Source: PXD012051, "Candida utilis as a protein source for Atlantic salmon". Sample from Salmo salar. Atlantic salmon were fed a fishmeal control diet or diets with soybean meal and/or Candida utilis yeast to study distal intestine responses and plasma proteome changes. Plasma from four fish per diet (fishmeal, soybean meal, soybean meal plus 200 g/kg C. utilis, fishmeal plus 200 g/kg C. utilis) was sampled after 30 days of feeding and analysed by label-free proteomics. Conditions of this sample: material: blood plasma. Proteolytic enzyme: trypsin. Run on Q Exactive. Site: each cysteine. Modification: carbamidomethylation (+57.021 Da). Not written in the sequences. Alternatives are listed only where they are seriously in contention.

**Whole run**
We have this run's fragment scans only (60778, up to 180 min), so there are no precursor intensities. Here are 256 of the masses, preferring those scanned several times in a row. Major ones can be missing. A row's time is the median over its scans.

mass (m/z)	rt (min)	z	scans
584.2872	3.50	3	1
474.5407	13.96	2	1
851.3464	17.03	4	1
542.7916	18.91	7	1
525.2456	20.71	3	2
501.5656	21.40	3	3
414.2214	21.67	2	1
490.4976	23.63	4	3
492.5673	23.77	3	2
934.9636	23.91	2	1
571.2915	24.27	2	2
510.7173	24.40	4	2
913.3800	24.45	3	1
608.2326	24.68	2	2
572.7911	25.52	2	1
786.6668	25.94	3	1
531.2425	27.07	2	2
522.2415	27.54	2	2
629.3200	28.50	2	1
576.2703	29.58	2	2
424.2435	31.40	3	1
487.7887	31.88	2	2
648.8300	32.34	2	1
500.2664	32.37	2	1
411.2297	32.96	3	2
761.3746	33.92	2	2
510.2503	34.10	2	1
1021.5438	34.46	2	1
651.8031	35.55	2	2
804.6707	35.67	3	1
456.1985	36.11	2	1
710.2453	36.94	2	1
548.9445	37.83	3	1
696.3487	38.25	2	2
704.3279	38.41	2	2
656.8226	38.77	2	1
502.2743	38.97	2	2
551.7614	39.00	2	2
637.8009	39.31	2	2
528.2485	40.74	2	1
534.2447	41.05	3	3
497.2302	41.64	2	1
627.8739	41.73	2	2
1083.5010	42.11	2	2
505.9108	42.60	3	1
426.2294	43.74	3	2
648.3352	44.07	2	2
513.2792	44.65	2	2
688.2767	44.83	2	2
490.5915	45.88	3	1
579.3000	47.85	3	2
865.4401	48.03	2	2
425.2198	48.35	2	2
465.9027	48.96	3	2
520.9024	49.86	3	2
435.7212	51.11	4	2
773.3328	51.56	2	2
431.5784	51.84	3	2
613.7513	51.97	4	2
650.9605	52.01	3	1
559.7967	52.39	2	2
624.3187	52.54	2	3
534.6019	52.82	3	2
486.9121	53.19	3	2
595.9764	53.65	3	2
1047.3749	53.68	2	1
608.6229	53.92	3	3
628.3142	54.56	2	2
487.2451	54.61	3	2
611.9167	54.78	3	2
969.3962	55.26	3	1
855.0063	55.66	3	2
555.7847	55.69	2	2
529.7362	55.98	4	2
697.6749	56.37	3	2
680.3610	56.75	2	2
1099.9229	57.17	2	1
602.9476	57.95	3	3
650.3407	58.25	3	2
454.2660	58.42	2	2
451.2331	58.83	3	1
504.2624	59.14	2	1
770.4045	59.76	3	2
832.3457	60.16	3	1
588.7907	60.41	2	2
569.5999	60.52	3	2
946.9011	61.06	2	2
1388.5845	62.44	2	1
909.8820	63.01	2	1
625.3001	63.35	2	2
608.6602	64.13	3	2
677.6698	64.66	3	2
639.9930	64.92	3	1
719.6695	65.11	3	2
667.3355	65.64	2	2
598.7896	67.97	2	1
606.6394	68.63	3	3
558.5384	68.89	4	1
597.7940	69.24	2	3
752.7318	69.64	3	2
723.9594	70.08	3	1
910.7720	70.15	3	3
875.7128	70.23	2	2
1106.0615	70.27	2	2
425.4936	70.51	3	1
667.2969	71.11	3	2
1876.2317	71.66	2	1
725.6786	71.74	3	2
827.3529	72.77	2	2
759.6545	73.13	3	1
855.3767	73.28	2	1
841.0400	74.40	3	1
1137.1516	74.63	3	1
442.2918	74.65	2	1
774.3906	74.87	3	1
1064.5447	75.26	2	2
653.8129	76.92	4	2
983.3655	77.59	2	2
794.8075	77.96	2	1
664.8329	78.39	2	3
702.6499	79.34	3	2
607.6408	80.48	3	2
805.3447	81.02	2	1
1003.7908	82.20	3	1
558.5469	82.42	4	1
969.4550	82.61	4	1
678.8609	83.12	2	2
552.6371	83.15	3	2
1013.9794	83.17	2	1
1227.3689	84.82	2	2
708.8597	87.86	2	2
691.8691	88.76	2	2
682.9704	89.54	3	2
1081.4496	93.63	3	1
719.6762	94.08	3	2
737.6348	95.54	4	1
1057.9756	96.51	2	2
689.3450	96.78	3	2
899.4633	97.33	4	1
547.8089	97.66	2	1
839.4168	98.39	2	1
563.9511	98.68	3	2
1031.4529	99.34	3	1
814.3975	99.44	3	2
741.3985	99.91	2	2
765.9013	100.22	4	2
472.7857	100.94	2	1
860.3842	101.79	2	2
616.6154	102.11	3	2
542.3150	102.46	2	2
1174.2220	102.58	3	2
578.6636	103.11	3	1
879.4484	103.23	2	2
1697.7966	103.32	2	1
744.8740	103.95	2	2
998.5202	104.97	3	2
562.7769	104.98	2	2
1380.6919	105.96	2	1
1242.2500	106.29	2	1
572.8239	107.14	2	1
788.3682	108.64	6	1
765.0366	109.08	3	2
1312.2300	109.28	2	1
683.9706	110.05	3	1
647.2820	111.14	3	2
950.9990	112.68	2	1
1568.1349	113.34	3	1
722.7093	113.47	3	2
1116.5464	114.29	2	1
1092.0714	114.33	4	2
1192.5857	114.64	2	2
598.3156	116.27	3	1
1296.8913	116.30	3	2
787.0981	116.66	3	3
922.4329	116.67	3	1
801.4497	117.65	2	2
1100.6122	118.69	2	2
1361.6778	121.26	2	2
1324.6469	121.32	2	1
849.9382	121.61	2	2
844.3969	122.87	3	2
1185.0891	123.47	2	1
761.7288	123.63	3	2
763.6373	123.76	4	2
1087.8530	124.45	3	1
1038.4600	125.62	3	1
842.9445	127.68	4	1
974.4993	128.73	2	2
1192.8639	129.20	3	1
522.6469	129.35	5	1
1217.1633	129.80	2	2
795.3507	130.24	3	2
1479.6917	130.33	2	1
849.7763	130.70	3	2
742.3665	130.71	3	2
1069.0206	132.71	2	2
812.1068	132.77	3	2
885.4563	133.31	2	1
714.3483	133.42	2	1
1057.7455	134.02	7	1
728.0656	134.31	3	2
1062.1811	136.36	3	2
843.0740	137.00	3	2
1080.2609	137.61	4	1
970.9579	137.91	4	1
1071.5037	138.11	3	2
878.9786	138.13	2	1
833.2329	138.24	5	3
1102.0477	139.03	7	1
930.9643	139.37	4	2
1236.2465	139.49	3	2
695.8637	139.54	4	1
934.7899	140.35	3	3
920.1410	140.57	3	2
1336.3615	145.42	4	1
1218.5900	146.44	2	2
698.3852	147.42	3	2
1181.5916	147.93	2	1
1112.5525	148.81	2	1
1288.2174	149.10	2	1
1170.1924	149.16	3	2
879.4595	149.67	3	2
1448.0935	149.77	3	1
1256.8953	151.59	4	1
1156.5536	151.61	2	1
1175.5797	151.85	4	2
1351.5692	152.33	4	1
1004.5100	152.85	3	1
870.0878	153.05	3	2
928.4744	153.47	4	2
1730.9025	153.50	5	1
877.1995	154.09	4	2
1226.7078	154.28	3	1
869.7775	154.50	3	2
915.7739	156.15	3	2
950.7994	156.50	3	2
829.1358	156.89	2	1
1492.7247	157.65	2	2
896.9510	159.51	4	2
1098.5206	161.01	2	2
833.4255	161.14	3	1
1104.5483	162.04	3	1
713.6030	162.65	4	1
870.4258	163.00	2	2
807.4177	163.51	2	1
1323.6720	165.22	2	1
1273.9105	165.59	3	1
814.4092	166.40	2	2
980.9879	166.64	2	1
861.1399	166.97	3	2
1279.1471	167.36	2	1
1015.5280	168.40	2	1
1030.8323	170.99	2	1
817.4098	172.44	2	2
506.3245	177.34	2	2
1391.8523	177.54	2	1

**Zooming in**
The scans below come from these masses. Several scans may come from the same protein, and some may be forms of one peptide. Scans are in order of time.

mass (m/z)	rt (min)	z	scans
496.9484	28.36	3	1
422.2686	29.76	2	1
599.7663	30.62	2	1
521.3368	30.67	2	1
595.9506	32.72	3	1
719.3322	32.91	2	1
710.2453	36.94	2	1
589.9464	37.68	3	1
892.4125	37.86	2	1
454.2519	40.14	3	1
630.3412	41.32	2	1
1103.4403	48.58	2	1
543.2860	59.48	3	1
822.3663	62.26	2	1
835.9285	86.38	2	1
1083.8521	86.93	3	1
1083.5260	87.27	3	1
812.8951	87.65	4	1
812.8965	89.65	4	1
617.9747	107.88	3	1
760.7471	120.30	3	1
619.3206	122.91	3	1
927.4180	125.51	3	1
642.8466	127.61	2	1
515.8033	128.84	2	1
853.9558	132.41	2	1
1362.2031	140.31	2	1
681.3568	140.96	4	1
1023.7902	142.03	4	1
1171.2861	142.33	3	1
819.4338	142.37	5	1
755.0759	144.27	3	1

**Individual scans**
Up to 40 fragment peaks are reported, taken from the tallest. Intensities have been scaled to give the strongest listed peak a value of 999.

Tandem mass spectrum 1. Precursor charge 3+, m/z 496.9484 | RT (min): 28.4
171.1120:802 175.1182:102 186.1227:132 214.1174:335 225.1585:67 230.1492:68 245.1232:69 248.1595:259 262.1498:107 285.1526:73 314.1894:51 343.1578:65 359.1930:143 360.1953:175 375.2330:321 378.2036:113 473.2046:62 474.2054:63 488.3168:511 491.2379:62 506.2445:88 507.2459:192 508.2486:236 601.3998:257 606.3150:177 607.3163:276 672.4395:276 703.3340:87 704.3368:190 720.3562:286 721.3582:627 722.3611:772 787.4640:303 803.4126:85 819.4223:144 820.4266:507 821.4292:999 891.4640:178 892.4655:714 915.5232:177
Peptide call: KTESKQDALLLSR
Probability correct: 90%
Source protein: Complement C3 (LOC106595495, A0A1S3QRL5)
Annotation:
488.3168 y4
375.2330 y3
787.4640 y7
672.4395 y6
601.3998 y5
915.5232 y8
359.1930 b3
262.1498 y2
175.1182 y1
245.1232 y2-NH3
230.1492 b2

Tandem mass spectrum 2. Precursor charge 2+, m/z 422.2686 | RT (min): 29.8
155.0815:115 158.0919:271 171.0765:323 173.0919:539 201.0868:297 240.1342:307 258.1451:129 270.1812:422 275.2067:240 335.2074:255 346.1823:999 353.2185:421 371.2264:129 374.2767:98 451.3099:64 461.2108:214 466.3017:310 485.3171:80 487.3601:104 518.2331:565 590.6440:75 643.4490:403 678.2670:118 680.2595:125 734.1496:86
Peptide call: AEGVLVKK
Probability correct: 98%
Source protein: Complement C3 (LOC106595495, A0A1S3QRL5)
Annotation:
173.0919 a2
270.1812 int(GVL)
643.4490 y6
201.0868 b2
275.2067 y2
487.3601 y4
374.2767 y3

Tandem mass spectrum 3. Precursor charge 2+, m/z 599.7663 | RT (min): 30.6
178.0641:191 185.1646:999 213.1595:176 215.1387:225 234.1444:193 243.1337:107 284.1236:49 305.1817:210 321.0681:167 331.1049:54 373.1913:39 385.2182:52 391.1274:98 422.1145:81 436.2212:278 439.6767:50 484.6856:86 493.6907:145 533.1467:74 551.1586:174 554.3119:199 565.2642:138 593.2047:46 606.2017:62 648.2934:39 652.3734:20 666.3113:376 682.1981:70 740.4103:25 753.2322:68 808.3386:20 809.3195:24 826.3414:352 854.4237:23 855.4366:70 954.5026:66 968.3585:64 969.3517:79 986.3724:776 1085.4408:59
Peptide call: LVCCTEMASK
Probability correct: 99%
Source protein: Complement C3 (LOC106595495, A0A1S3QRL5)
Annotation:
185.1646 a2
986.3724 y8
666.3113 y6
826.3414 y7
436.2212 y4
305.1817 y3
234.1444 y2
213.1595 b2
551.1586 int(CCTE)
321.0681 int(CC)
493.6907 y8^2
565.2642 y5
391.1274 int(CTE)
484.6856 y8-H2O^2
422.1145 int(CCT)
969.3517 y8-NH3
968.3585 y8-H2O
1085.4408 y9
373.1913 b3
809.3195 y7-NH3
808.3386 y7-H2O

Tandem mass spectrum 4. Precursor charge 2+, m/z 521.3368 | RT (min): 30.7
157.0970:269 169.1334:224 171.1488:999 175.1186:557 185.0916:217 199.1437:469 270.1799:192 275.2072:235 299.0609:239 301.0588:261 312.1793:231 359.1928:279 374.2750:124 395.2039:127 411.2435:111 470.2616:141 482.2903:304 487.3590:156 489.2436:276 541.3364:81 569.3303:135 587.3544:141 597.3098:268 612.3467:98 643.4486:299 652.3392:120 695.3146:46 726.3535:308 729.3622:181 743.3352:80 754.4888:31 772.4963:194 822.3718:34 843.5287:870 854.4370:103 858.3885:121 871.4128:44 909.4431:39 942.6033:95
Relative to scan 2, the neutral mass is about 198.14 Da heavier. The peaks in common include that scan's y2, y3, y4 and y6.
Peptide call: VVAEGVLVKK
Probability correct: 99%
Source protein: Complement C3 (LOC106595495, A0A1S3QRL5)
Annotation:
171.1488 a2
843.5287 y8
199.1437 b2
643.4486 y6
157.0970 int(GV)
275.2072 y2
772.4963 y7
270.1799 b3
487.3590 y4
374.2750 y3
942.6033 y9

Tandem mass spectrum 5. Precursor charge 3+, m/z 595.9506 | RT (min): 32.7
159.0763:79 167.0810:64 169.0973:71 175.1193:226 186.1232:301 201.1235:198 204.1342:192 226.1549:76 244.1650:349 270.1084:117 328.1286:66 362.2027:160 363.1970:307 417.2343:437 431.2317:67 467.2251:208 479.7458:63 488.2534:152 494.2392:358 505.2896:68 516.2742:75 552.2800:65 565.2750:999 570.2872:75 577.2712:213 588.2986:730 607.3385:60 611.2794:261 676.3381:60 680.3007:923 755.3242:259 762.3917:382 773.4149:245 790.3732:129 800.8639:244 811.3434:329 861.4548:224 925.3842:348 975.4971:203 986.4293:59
Peptide call: GKYRQEVNMDAMSTR
Probability correct: 99%
Source protein: Complement C3 (LOC106595495, A0A1S3QRL5)
Annotation:
565.2750 y5
680.3007 y6
762.3917 b6
494.2392 y4
925.3842 y8
811.3434 y7
363.1970 y3
186.1232 b2
611.2794 b10^2
800.8639 y13^2
175.1193 y1
861.4548 b7
577.2712 int(YRQE)
975.4971 b8
488.2534 b8^2
169.0973 b2-NH3
505.2896 b4
431.2317 b7^2
479.7458 b8-NH3^2

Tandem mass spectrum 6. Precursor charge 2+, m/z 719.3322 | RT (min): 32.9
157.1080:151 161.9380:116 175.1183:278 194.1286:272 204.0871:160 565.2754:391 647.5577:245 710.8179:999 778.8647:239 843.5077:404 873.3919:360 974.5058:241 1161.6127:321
Peptide call: RQEVNMDAMSTR
Probability correct: 60%
Source protein: Complement C3 (LOC106595495, A0A1S3QRL5), if the peptide is right
Annotation:
710.8179 parent-NH3^2
565.2754 y5
873.3919 b7
175.1183 y1
157.1080 y1-H2O

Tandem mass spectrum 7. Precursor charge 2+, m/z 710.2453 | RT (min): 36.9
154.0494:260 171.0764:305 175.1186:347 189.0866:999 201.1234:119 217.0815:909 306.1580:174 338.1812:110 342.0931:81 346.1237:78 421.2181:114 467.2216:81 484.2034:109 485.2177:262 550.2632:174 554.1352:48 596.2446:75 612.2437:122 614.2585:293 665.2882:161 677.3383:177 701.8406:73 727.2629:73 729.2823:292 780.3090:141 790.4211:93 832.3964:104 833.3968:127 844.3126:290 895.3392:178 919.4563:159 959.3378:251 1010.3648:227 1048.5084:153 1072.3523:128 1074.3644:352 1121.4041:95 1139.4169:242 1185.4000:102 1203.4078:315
Peptide call: SEEDDDDEYM[Oxidation]R
Probability correct: 99%
Source protein: Complement C3 (LOC106595495, A0A1S3QRL5)
Annotation:
189.0866 a2
217.0815 b2
1074.3644 y8
175.1186 y1
1203.4078 y9
614.2585 y4
729.2823 y5
844.3126 y6
485.2177 y3
959.3378 y7
1139.4169 y9-CH4SO
1010.3648 y8-CH4SO
895.3392 y7-CH4SO
550.2632 y4-CH4SO
665.2882 y5-CH4SO
780.3090 y6-CH4SO
421.2181 y3-CH4SO
1185.4000 y9-H2O
346.1237 b3
596.2446 y4-H2O

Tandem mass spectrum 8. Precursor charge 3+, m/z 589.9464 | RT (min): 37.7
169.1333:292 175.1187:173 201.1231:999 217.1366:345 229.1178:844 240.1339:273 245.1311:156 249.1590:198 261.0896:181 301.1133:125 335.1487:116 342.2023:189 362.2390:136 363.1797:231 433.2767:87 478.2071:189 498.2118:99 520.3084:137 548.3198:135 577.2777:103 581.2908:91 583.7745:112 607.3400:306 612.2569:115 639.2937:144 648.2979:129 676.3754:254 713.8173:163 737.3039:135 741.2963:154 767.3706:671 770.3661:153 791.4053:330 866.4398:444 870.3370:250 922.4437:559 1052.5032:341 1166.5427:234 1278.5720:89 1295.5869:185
Peptide call: VELMENGEVCSSASKK
Probability correct: 99%
Source protein: Complement C3 (LOC106595495, A0A1S3QRL5)
Annotation:
201.1231 a2
229.1178 b2
767.3706 y7
866.4398 y8
217.1366 int(LM-CO)
1052.5032 y10
607.3400 y6
1166.5427 y11
342.2023 b3
1295.5869 y12
261.0896 int(ME)
713.8173 y13^2
245.1311 int(LM)
770.3661 y14^2
639.2937 y12-H2O^2
520.3084 y5
362.2390 y3
648.2979 y12^2
301.1133 int(ENG)
583.7745 y11^2
1278.5720 y12-NH3
433.2767 y4

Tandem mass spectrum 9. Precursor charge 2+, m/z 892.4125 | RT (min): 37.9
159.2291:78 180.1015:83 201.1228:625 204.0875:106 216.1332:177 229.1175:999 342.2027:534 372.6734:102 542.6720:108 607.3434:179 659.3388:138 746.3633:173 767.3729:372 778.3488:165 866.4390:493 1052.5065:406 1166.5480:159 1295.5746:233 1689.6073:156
Relative to scan 8, the neutral mass is about 15.99 Da heavier. The peaks in common include scan 8's b2, b3, y6, y7, y8, y10, y11 and y12. Shifted by that mass, divided by the ion's charge: scan 8's y14^2 to 778.3488.
Peptide call: VELM[Oxidation]ENGEVCSSASKK
Probability correct: 99%
Source protein: Complement C3 (LOC106595495, A0A1S3QRL5)
Annotation:
229.1175 b2
201.1228 a2
342.2027 b3
866.4390 y8
1052.5065 y10
767.3729 y7
1295.5746 y12
607.3434 y6
216.1332 int(SK)
746.3633 y14-CH4SO^2
778.3488 y14^2
1166.5480 y11

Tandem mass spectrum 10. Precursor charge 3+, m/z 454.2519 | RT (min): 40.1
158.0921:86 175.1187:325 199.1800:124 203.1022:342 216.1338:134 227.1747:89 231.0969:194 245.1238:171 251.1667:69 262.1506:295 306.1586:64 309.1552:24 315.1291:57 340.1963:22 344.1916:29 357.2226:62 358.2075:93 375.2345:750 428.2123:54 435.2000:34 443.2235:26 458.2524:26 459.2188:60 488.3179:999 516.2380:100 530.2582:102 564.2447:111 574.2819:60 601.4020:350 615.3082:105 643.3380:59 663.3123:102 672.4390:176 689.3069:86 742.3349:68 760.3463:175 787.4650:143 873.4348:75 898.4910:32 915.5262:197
Compared with scan 1, this peptide measures about 128.09 Da lighter. The peaks in common include that scan's y1, y2, y3, y4, y5, y6, y7 and y8. Moved by the same mass: that scan's b3 to 231.0969 (b2 here).
Peptide call: TESKQDALLLSR
Probability correct: 99%
Source protein: Complement C3 (LOC106595495, A0A1S3QRL5)
Annotation:
488.3179 y4
375.2345 y3
601.4020 y5
203.1022 a2
175.1187 y1
262.1506 y2
915.5262 y8
231.0969 b2
672.4390 y6
760.3463 b7
245.1238 y2-NH3
787.4650 y7
216.1338 int(SK)
199.1800 int(LL-CO)
358.2075 y3-NH3
227.1747 int(LL)
158.0921 y1-NH3
689.3069 b6
873.4348 b8
742.3349 b7-H2O
357.2226 y3-H2O
459.2188 int(SKQD)
574.2819 b5
315.1291 int(QDA)
428.2123 b4-H2O
898.4910 y8-NH3
344.1916 int(SKQ)
443.2235 int(KQDA)

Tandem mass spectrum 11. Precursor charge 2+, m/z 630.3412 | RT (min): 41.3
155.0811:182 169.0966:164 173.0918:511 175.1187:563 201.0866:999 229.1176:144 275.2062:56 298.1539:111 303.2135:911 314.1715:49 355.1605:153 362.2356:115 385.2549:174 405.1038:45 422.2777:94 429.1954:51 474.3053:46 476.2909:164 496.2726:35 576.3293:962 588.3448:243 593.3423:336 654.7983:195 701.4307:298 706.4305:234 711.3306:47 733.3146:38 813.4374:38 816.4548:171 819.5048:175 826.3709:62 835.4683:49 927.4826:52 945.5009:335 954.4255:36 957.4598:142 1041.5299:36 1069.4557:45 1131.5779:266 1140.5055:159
Peptide call: KWEDIGLDKR
Probability correct: 99%
Source protein: Complement C3 (LOC106595495, A0A1S3QRL5)
Annotation:
303.2135 y2
175.1187 y1
945.5009 y8
701.4307 y6
1131.5779 y9
588.3448 y5
816.4548 y7
957.4598 b8
298.1539 b2-NH3
927.4826 y8-H2O

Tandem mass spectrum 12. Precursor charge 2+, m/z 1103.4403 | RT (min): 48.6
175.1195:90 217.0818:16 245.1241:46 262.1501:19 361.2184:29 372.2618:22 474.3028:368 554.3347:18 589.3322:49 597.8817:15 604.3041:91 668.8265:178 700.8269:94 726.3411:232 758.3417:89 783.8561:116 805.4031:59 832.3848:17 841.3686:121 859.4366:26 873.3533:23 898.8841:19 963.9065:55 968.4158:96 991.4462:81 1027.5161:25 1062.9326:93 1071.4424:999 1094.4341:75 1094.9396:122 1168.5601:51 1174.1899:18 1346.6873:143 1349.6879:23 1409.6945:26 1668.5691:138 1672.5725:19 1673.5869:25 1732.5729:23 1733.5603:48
Peptide call: SEEDDDDEYM[Oxidation]RSEDIVSR
Probability correct: 99%
Source protein: Complement C3 (LOC106595495, A0A1S3QRL5)
Annotation:
1071.4424 parent-CH4SO^2
474.3028 y4
726.3411 y12-CH4SO^2
668.8265 y11-CH4SO^2
1668.5691 b14-CH4SO
1094.9396 parent-H2O^2+i
700.8269 y11^2
175.1195 y1
758.3417 y12^2
1094.4341 parent-H2O^2
805.4031 y7
589.3322 y5
245.1241 y2-NH3
361.2184 y3
1732.5729 b14
262.1501 y2
217.0818 b2

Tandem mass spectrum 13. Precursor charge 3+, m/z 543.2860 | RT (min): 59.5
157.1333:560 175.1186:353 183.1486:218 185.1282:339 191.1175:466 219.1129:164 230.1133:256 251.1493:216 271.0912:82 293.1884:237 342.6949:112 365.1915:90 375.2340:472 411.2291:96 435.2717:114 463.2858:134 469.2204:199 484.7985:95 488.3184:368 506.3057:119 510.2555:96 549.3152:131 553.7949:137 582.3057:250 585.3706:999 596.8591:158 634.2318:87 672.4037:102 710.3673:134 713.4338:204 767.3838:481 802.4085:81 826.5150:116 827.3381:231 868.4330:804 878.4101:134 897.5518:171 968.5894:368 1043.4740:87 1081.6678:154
Peptide call: AILHNYSEDPITVR
Probability correct: 99%
Source protein: Complement C3 (LOC106595495, A0A1S3QRL5)
Annotation:
585.3706 y5
157.1333 a2
375.2340 y3
488.3184 y4
175.1186 y1
185.1282 b2
293.1884 y5^2
549.3152 b5
435.2717 b4
365.1915 int(LHN)
1043.4740 b9
Further peaks fit a co-eluting peptide: LAMTQIAAIHISTKK (3+), giving y4 463.2858, y6 713.4338, y7 826.5150, y8 897.5518, y9 968.5894, y10 1081.6678

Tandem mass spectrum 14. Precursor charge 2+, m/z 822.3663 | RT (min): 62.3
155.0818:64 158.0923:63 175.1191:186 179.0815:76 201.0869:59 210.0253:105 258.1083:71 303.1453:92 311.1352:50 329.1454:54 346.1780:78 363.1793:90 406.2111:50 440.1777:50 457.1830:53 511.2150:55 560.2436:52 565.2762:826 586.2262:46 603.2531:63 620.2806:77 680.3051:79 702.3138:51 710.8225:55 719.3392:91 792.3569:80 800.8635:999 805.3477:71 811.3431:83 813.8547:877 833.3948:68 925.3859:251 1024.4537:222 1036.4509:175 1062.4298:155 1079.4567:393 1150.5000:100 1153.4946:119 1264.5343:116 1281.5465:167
Relative to scan 5, this peptide measures about 142.11 Da lighter. Shared peaks include that scan's y1, y5, y6, y7 and y8. Shifted by that mass: scan 5's b4 to 363.1793 (b2 here), b6 to 620.2806 (b4 here), b7 to 719.3392 (b5 here), b8 to 833.3948 (b6 here).
Peptide call: [Carbamyl]-YRQEVNMDAMSTR
Probability correct: 85%
Source protein: Complement C3 (LOC106595495, A0A1S3QRL5)
Annotation:
813.8547 parent-NH3^2
565.2762 y5
1079.4567 b8
925.3859 y8
1024.4537 y9
175.1191 y1
1281.5465 b10
1062.4298 b8-NH3
1153.4946 y10
1264.5343 y11-NH3
1150.5000 b9
719.3392 b5
363.1793 b2
811.3431 y7
680.3051 y6
346.1780 y3-NH3
620.2806 b4
179.0815 a1
258.1083 int(QE)
833.3948 b6
603.2531 b4-NH3
158.0923 y1-NH3
710.8225 y12-NH3^2
702.3138 b5-NH3

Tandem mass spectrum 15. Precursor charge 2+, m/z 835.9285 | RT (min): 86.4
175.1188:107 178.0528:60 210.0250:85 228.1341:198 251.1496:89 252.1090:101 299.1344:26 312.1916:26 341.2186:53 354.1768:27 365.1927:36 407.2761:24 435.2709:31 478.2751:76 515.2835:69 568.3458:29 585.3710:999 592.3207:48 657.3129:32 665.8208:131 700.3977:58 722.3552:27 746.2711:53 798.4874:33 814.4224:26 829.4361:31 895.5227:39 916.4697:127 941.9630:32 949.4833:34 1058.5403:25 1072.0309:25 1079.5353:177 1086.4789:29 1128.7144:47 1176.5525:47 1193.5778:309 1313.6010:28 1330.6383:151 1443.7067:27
Compared with scan 13, this peptide measures about 43.01 Da heavier. The peaks in common include that scan's y1 and y5. Moved by the same mass: scan 13's b2 to 228.1341, b4 to 478.2751, b5 to 592.3207, b9 to 1086.4789.
Peptide call: [Carbamyl]-AILHNYSEDPITVR
Probability correct: 85%
Source protein: Complement C3 (LOC106595495, A0A1S3QRL5)
Annotation:
585.3710 y5
1193.5778 y10
228.1341 b2
1079.5353 y9
1330.6383 y11
665.8208 y11^2
916.4697 y8
175.1188 y1
252.1090 int(HN)
251.1496 int(LH)
478.2751 b4
700.3977 y6
341.2186 b3
592.3207 b5
1176.5525 y10-NH3
365.1927 int(LHN)
657.3129 y11-NH3^2
829.4361 y7
568.3458 y5-NH3
1086.4789 b9
1313.6010 y11-NH3
1443.7067 y12
722.3552 y12^2
312.1916 int(PIT)

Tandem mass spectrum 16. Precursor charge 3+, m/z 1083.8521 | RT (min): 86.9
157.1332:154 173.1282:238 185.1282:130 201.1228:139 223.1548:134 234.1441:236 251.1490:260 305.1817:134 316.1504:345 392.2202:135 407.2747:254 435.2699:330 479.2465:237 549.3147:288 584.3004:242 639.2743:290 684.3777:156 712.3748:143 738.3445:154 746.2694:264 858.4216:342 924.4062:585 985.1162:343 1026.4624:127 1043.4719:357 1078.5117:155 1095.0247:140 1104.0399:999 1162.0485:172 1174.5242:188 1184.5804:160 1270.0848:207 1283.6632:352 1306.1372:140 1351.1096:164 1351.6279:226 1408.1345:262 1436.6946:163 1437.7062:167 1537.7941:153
Against scan 13, the neutral mass is about 1621.70 Da heavier. Recurring here: scan 13's b2, b4, b5 and b9. Shifted by that mass, divided by the ion's charge: that scan's y5^2 to 1104.0399 (y20^2 here).
Peptide call: AILHNYSEDPITVRVELMEN[Deamidated]GEVCSSASK
Probability correct: 85%
Source protein: Complement C3 (LOC106595495, A0A1S3QRL5)
Annotation:
1104.0399 y20^2
924.4062 y9
1043.4719 b9
435.2699 b4
639.2743 y6
549.3147 b5
1408.1345 y25^2
251.1490 int(LH)
407.2747 a4
173.1282 int(TV-CO)
479.2465 y5
234.1441 y2
1437.7062 b13-NH3+i
1351.1096 y24^2
1436.6946 b13-NH3
684.3777 a6
738.3445 y7
157.1332 a2
712.3748 b6
1095.0247 y20-H2O^2
1306.1372 b23^2
201.1228 int(TV)
305.1817 y3
223.1548 int(LH-CO)
185.1282 b2

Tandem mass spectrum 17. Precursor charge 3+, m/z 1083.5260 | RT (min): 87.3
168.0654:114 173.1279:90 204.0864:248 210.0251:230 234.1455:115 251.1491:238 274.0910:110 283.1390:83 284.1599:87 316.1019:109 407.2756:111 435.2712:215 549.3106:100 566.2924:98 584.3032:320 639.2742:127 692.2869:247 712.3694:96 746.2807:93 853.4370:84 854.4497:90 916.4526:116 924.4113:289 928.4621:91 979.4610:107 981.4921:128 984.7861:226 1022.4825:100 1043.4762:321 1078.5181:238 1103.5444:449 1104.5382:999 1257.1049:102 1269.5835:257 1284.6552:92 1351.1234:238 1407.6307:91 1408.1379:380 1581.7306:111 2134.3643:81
Compared with scan 16, the neutral mass is about 0.98 Da lighter. Shared peaks include that scan's b4, b5, b6, b9, y2, y6 and y9. Shifted by that mass, divided by the ion's charge: scan 16's y20^2 to 1103.5444, y25^2 to 1407.6307.
Peptide call: AILHNYSEDPITVRVELMENGEVCSSASK
Probability correct: 90%
Source protein: Complement C3 (LOC106595495, A0A1S3QRL5)
Annotation:
1103.5444 y20^2
1043.4762 b9
924.4113 y9
435.2712 b4
639.2742 y6
234.1455 y2
407.2756 a4
549.3106 b5
712.3694 b6
928.4621 b8
1407.6307 y25^2

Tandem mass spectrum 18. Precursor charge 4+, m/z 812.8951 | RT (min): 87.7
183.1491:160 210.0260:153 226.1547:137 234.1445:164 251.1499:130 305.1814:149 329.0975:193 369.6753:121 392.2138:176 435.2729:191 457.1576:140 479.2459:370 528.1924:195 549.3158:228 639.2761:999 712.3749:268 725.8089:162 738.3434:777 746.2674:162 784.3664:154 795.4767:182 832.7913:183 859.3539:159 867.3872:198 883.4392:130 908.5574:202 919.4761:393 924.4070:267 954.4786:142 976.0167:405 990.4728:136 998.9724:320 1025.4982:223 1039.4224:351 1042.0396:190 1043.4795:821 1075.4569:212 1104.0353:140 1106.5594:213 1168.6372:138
The same neutral mass as scan 17, at another charge and at about the same time. The peaks in common include scan 17's b4, b5, b6, b9, y2, y6 and y9.
Peptide call: AILHNYSEDPITVRVELMENGEVCSSASK
Probability correct: 99%
Source protein: Complement C3 (LOC106595495, A0A1S3QRL5)
Annotation:
639.2761 y6
1043.4795 b9
738.3434 y7
976.0167 b17^2
919.4761 b16^2
479.2459 y5
712.3749 b6
924.4070 y9
549.3158 b5
867.3872 y8
435.2729 b4
392.2138 y4
234.1445 y2
305.1814 y3
251.1499 int(LH)
369.6753 y7^2

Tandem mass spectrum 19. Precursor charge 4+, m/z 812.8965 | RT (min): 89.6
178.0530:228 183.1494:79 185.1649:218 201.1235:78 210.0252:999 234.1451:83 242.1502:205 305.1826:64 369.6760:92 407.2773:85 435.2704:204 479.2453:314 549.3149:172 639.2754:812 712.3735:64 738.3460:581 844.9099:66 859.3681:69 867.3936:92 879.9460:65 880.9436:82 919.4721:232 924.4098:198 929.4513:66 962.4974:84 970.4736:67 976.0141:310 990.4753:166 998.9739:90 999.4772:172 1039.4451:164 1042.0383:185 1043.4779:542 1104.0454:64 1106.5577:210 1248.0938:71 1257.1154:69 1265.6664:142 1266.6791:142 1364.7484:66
Same neutral mass as scan 17, at another charge, but 2 min later. Recurring here: scan 17's b4, b5, b6, b9, y2, y6 and y9.
Peptide call: AILHNYSEDPITVRVELMENGEVCSSASK
Probability correct: 90%
Source protein: Complement C3 (LOC106595495, A0A1S3QRL5)
Annotation:
639.2754 y6
738.3460 y7
1043.4779 b9
479.2453 y5
976.0141 b17^2
919.4721 b16^2
435.2704 b4
924.4098 y9
549.3149 b5
369.6760 y7^2
867.3936 y8
407.2773 a4
234.1451 y2
201.1235 int(TV)
712.3735 b6
305.1826 y3

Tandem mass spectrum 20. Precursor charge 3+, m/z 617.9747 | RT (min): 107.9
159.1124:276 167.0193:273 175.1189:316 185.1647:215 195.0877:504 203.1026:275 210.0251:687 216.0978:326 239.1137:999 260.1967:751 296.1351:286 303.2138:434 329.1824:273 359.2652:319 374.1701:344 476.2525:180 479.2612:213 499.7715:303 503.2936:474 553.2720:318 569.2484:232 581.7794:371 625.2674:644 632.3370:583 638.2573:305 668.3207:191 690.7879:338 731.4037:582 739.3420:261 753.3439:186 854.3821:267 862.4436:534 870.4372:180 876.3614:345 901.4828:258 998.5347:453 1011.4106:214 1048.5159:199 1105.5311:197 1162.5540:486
Peptide call: THGICVADPFEMIVLK + a sodium ion in place of a proton (+21.982 Da) (site open)
Probability correct: 90%
Source protein: Complement C3 (LOC106595495, A0A1S3QRL5)
Annotation:
239.1137 b2
260.1967 y2
625.2674 b11^2
998.5347 y8
690.7879 b12^2
359.2652 y3
499.7715 y8^2
296.1351 b3
854.3821 b8
739.3420 int(PFE[Cation:Na]MIV)
901.4828 y7
569.2484 b5
668.3207 b6

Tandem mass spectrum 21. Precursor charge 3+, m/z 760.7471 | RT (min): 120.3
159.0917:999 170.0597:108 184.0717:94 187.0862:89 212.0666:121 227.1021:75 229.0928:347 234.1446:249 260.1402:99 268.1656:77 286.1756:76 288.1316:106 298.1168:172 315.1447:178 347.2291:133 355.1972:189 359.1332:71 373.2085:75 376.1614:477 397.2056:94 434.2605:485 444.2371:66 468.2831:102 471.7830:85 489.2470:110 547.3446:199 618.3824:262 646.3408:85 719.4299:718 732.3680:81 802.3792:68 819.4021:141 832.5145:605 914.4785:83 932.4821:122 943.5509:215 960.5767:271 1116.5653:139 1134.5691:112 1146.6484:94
Peptide call: NNFLKDSITTWQITAISLSK
Probability correct: 99%
Source protein: Complement C3 (LOC106595495, A0A1S3QRL5)
Annotation:
159.0917 imm W
719.4299 y7
832.5145 y8
434.2605 y4
376.1614 b3
229.0928 b2
960.5767 y9
618.3824 y6
234.1446 y2
943.5509 y9-NH3
547.3446 y5
315.1447 int(WQ)
819.4021 b7
1116.5653 b10-H2O
347.2291 y3
932.4821 b8
212.0666 b2-NH3
1134.5691 b10
489.2470 b4
288.1316 int(TW)
260.1402 int(TW-CO)
1146.6484 y10
471.7830 y9-H2O^2
914.4785 b8-H2O
732.3680 b6
268.1656 int(ITA-H2O)
286.1756 int(ITA)
373.2085 int(TAIS)
359.1332 b3-NH3
802.3792 b7-NH3

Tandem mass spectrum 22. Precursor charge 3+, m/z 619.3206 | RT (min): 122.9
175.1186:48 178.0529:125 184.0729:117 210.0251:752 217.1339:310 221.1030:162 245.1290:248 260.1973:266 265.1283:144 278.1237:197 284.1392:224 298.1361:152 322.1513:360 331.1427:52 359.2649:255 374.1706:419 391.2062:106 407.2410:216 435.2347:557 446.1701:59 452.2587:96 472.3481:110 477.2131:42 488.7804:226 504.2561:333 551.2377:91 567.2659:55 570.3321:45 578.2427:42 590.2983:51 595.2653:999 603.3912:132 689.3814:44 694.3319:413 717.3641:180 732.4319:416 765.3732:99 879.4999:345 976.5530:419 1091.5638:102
Peptide call: [Delta:H(2)C(2)]-THGICVADPFEMIVLK
Probability correct: 90%
Source protein: Complement C3 (LOC106595495, A0A1S3QRL5)
Annotation:
595.2653 b5
435.2347 b4
976.5530 y8
374.1706 int(PFE)
732.4319 y6
694.3319 b6
322.1513 b3
879.4999 y7
217.1339 int(PF-CO)
260.1973 y2
359.2649 y3
245.1290 int(PF)
488.7804 y8^2
407.2410 a4
717.3641 int(PFEMIV)
298.1361 b5^2
265.1283 b2
603.3912 y5
472.3481 y4
765.3732 b7
446.1701 int(CVAD)
331.1427 int(GIC)

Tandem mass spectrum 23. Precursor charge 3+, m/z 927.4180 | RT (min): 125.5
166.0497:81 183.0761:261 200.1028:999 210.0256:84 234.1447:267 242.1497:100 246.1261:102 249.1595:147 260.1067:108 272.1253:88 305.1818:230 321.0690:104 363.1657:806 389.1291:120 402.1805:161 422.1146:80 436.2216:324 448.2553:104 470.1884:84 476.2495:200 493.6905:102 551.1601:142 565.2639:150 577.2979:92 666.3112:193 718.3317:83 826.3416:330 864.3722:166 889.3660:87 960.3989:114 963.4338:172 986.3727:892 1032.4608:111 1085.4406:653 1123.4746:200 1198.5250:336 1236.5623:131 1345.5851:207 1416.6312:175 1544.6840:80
Relative to scan 3, the neutral mass is about 1581.71 Da heavier. Shared peaks include scan 3's y3, y4, y5, y6, y7, y8, y8^2 and y9.
Peptide call: AQYITDGDVCIQAFLVCCTEMASK
Probability correct: 99%
Source protein: Complement C3 (LOC106595495, A0A1S3QRL5)
Annotation:
200.1028 b2
986.3727 y8
363.1657 b3
1085.4406 y9
1198.5250 y10
826.3416 y7
436.2216 y4
234.1447 y2
183.0761 b2-NH3
305.1818 y3
1345.5851 y11
476.2495 b4
1123.4746 b10
666.3112 y6
1416.6312 y12
963.4338 b9
864.3722 b8
402.1805 int(CIQ)
565.2639 y5
551.1601 int(CCTE)
1236.5623 b11
389.1291 int(TDGD)
260.1067 int(VC)
321.0690 int(CC)
448.2553 a4
493.6905 y8^2
242.1497 int(IQ)
577.2979 b5
272.1253 int(GDV)
1544.6840 y13
422.1146 int(CCT)

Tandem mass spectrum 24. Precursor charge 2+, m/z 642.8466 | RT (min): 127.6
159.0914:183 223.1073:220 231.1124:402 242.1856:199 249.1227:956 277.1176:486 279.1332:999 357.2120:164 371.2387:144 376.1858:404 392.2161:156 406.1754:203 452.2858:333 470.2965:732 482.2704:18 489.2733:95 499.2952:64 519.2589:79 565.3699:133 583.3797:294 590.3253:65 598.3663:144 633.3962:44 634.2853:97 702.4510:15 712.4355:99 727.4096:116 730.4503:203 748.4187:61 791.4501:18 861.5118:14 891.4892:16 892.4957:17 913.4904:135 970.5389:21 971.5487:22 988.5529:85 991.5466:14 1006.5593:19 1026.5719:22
Peptide call: EFFIDLKLPY
Probability correct: 99%
Source protein: Complement C3 (LOC106595495, A0A1S3QRL5)
Annotation:
279.1332 y2
249.1227 a2
470.2965 int(IDLK)
277.1176 b2
376.1858 int(FID)
406.1754 b3-H2O
242.1856 int(LK)
357.2120 int(DLK)
392.2161 y3
634.2853 b5-H2O
489.2733 int(FIDL)
988.5529 b8-H2O
519.2589 b4-H2O
748.4187 y6
633.3962 y5
1006.5593 b8
991.5466 y8-NH3
861.5118 y7

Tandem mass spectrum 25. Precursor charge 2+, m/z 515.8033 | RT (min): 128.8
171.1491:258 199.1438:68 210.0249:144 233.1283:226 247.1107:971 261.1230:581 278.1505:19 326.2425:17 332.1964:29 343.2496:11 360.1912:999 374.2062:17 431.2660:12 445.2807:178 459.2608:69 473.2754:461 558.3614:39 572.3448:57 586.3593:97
Peptide call: VVPYVIIPM
Probability correct: 99%
Source protein: Complement C3 (LOC106595495, A0A1S3QRL5)
Annotation:
360.1912 y3
247.1107 y2
261.1230 int(PY)
473.2754 y4
171.1491 a2
233.1283 int(PY-CO)
586.3593 int(PYVII)
459.2608 b4
199.1438 b2
572.3448 y5
326.2425 int(VII)
431.2660 a4

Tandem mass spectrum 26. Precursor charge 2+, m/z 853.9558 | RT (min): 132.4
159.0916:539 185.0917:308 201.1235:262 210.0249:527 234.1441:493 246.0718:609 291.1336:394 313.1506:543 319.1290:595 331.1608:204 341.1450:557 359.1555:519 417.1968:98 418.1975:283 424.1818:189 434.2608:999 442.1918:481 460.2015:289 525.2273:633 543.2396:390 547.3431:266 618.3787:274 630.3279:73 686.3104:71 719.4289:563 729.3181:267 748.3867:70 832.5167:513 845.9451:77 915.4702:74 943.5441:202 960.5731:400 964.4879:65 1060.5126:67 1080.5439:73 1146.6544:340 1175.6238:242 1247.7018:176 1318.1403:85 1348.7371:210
Compared with scan 21, the neutral mass is about 573.32 Da lighter. Shared peaks include scan 21's y2, y4, y5, y6, y7, y8, y9 and y10. Moved by the same mass: scan 21's b7 to 246.0718 (b2 here), b8 to 359.1555 (b3 here).
Peptide call: [Carbamyl]-DSITTWQITAISLSK
Probability correct: 90%
Source protein: Complement C3 (LOC106595495, A0A1S3QRL5)
Annotation:
434.2608 y4
246.0718 b2
719.4289 y7
341.1450 b3-H2O
159.0916 imm W
359.1555 b3
832.5167 y8
234.1441 y2
442.1918 b4-H2O
960.5731 y9
543.2396 b5-H2O
1146.6544 y10
460.2015 b4
618.3787 y6
729.3181 b6-H2O
547.3431 y5
201.1235 int(SI)
1348.7371 y12
331.1608 a3
943.5441 y9-NH3
1247.7018 y11

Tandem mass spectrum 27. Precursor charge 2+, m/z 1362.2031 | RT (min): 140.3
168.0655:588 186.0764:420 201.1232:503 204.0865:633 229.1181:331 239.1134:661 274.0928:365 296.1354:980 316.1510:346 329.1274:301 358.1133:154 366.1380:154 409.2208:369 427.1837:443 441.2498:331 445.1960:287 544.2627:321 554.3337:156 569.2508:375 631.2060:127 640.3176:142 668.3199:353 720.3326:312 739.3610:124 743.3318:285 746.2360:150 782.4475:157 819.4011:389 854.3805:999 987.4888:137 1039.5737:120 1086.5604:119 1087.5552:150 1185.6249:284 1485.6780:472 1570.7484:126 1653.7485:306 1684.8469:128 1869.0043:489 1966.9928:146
Peptide call: THGICVADPFEMIVLKEFFIDLK isolated at M+1
Probability correct: 90%
Source protein: Complement C3 (LOC106595495, A0A1S3QRL5)
Annotation:
854.3805 b8
296.1354 b3
239.1134 b2
1869.0043 y15
569.2508 b5
409.2208 b4
668.3199 b6
782.4475 y6
1966.9928 y16-NH3
1570.7484 b14
739.3610 b7
1039.5737 y8

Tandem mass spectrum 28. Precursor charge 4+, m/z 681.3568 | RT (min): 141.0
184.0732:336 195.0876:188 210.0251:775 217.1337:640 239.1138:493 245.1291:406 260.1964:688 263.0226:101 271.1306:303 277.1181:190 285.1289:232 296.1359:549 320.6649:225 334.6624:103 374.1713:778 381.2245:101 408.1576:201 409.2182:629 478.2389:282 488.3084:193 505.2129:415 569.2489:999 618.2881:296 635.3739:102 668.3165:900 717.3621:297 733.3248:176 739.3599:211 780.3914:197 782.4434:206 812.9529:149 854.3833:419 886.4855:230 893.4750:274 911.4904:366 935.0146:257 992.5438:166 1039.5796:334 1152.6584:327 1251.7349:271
Relative to scan 20, this peptide measures about 870.50 Da heavier. Recurring here: scan 20's b2, b3, b5, b6, b8 and y2. Moved by the same mass, divided by the ion's charge: scan 20's y8^2 to 935.0146 (y15^2 here).
Peptide call: THGICVADPFEMIVLKEFFIDLK
Probability correct: 99%
Source protein: Complement C3 (LOC106595495, A0A1S3QRL5)
Annotation:
569.2489 b5
668.3165 b6
374.1713 int(PFE)
260.1964 y2
217.1337 int(PF-CO)
409.2182 b4
296.1359 b3
239.1138 b2
854.3833 b8
505.2129 int(PFEM)
245.1291 int(PF)
911.4904 y7
1039.5796 y8
1152.6584 y9
717.3621 int(PFEMIV)
893.4750 y7-H2O
1251.7349 y10
935.0146 y15^2
285.1289 b5^2
886.4855 y14^2
739.3599 b7
782.4434 y6
408.1576 int(FEM)
488.3084 y4
277.1181 int(FE)
195.0876 int(HG)
812.9529 y13^2
334.6624 b6^2
635.3739 y5
381.2245 a4

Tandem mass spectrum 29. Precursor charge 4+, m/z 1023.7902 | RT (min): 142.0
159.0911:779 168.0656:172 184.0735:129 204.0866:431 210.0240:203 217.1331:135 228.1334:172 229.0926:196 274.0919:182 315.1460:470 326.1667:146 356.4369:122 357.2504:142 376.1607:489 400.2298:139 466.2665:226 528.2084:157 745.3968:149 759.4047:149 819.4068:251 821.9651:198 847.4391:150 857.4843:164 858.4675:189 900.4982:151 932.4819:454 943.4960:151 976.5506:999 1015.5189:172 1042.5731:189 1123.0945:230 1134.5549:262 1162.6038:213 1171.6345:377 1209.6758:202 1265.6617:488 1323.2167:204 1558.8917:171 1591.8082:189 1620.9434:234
Peptide call: NNFLKDSITTWQITAISLSKTHGICVADPFEMIVLK isolated at M+1
Probability correct: 90%
Source protein: Complement C3 (LOC106595495, A0A1S3QRL5)
Annotation:
976.5506 y8
159.0911 imm W
376.1607 b3
1265.6617 y23^2
315.1460 int(WQ)
932.4819 b8
819.4068 b7
1123.0945 y20^2
1162.6038 y10
229.0926 b2
1591.8082 y14
1015.5189 b9-H2O
759.4047 y13-NH3^2

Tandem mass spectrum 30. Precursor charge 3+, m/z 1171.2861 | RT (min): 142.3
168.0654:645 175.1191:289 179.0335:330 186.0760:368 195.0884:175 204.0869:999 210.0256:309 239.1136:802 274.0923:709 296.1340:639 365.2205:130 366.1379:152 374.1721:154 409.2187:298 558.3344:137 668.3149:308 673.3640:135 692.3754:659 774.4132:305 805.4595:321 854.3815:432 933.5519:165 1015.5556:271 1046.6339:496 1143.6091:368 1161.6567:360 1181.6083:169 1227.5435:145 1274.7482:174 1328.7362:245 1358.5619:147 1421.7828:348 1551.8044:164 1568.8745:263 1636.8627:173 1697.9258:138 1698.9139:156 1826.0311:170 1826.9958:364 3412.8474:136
Peptide call: THGICVADPFEMIVLKEFFIDLKLPYSAVR isolated at M+3
Probability correct: 98%
Source protein: Complement C3 (LOC106595495, A0A1S3QRL5)
Annotation:
239.1136 b2
692.3754 y6
296.1340 b3
1046.6339 y9
854.3815 b8
1161.6567 y10
805.4595 y7
668.3149 b6
409.2187 b4
175.1191 y1
1568.8745 y13
195.0884 int(HG)
1274.7482 y11
1826.0311 y15
933.5519 y8
374.1721 int(PFE)
1227.5435 b11
1697.9258 y14

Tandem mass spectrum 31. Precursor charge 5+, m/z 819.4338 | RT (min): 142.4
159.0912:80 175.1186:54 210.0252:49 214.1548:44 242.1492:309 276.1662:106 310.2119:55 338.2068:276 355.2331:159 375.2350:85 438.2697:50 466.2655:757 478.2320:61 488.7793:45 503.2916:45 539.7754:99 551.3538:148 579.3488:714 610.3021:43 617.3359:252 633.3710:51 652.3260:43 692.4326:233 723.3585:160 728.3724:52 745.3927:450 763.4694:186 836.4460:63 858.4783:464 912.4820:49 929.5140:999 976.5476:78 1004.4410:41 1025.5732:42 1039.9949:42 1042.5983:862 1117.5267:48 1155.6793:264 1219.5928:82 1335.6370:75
Peptide call: unidentified

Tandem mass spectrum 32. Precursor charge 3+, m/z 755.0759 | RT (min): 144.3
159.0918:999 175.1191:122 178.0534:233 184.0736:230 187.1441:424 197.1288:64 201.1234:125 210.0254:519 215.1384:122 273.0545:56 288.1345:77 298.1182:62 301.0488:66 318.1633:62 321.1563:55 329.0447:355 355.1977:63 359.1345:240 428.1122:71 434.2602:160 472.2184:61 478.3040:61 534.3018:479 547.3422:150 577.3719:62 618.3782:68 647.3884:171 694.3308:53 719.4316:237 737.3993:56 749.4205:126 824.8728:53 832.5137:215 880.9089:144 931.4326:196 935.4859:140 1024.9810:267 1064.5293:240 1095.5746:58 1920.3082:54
Peptide call: N[Ammonia-loss]NFLKDSITTWQITAISLSK
Probability correct: 20%
Other candidates: NN[Ammonia-loss]FLKDSITTWQITAISLSK - 20%
Source protein: Complement C3 (LOC106595495, A0A1S3QRL5), if the peptide is right
Annotation (first sequence):
159.0918 imm W
359.1345 b3
719.4316 y7
184.0736 a2
832.5137 y8
434.2602 y4
547.3422 y5
618.3782 y6
472.2184 b4

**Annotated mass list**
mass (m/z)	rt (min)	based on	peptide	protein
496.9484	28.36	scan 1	KTESKQDALLLSR	Complement C3 (A0A1S3QRL5)
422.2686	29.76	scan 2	AEGVLVKK	Complement C3 (A0A1S3QRL5)
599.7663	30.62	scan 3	LVCCTEMASK	Complement C3 (A0A1S3QRL5)
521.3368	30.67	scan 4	VVAEGVLVKK	Complement C3 (A0A1S3QRL5)
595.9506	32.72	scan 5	GKYRQEVNMDAMSTR	Complement C3 (A0A1S3QRL5)
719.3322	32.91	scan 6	RQEVNMDAMSTR (uncertain)	Complement C3 (A0A1S3QRL5), if the peptide is right
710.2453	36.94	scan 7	SEEDDDDEYM[Oxidation]R	Complement C3 (A0A1S3QRL5)
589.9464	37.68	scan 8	VELMENGEVCSSASKK	Complement C3 (A0A1S3QRL5)
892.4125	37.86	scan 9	VELM[Oxidation]ENGEVCSSASKK	Complement C3 (A0A1S3QRL5)
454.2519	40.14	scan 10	TESKQDALLLSR	Complement C3 (A0A1S3QRL5)
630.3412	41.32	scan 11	KWEDIGLDKR	Complement C3 (A0A1S3QRL5)
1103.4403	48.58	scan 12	SEEDDDDEYM[Oxidation]RSEDIVSR	Complement C3 (A0A1S3QRL5)
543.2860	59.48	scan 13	AILHNYSEDPITVR	Complement C3 (A0A1S3QRL5)
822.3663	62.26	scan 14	[Carbamyl]-YRQEVNMDAMSTR	Complement C3 (A0A1S3QRL5)
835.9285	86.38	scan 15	[Carbamyl]-AILHNYSEDPITVR	Complement C3 (A0A1S3QRL5)
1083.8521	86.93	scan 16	AILHNYSEDPITVRVELMEN[Deamidated]GEVCSSASK	Complement C3 (A0A1S3QRL5)
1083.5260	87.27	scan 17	AILHNYSEDPITVRVELMENGEVCSSASK	Complement C3 (A0A1S3QRL5)
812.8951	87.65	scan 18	AILHNYSEDPITVRVELMENGEVCSSASK	Complement C3 (A0A1S3QRL5)
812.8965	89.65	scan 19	AILHNYSEDPITVRVELMENGEVCSSASK	Complement C3 (A0A1S3QRL5)
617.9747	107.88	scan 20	THGICVADPFEMIVLK with a sodium ion in place of a proton (+21.982 Da); the site is not settled	Complement C3 (A0A1S3QRL5)
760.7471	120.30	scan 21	NNFLKDSITTWQITAISLSK	Complement C3 (A0A1S3QRL5)
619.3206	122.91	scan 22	[Delta:H(2)C(2)]-THGICVADPFEMIVLK	Complement C3 (A0A1S3QRL5)
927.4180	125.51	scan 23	AQYITDGDVCIQAFLVCCTEMASK	Complement C3 (A0A1S3QRL5)
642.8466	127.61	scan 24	EFFIDLKLPY	Complement C3 (A0A1S3QRL5)
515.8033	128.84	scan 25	VVPYVIIPM	Complement C3 (A0A1S3QRL5)
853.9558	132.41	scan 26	[Carbamyl]-DSITTWQITAISLSK	Complement C3 (A0A1S3QRL5)
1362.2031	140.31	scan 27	THGICVADPFEMIVLKEFFIDLK isolated at M+1	Complement C3 (A0A1S3QRL5)
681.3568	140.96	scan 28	THGICVADPFEMIVLKEFFIDLK	Complement C3 (A0A1S3QRL5)
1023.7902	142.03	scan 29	NNFLKDSITTWQITAISLSKTHGICVADPFEMIVLK isolated at M+1	Complement C3 (A0A1S3QRL5)
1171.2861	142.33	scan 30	THGICVADPFEMIVLKEFFIDLKLPYSAVR isolated at M+3	Complement C3 (A0A1S3QRL5)
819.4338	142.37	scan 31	not assigned	-
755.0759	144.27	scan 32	N[Ammonia-loss]NFLKDSITTWQITAISLSK (only a guess)	Complement C3 (A0A1S3QRL5), if the peptide is right

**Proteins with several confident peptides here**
- Scans 1, 2, 3, 4, 5, 7, 8, 9, 10, 11, 12, 13, 14, 15, 16, 17, 18, 19, 20, 21, 22, 23, 24, 25, 26, 27, 28, 29 and 30: 22 peptides of Complement C3 (LOC106595495, A0A1S3QRL5). These scans cover residues 711-765, 797-846, 854-907, 935-944 and 1035-1044 of its 1664 residues. Scans 6 and 32 may belong here too.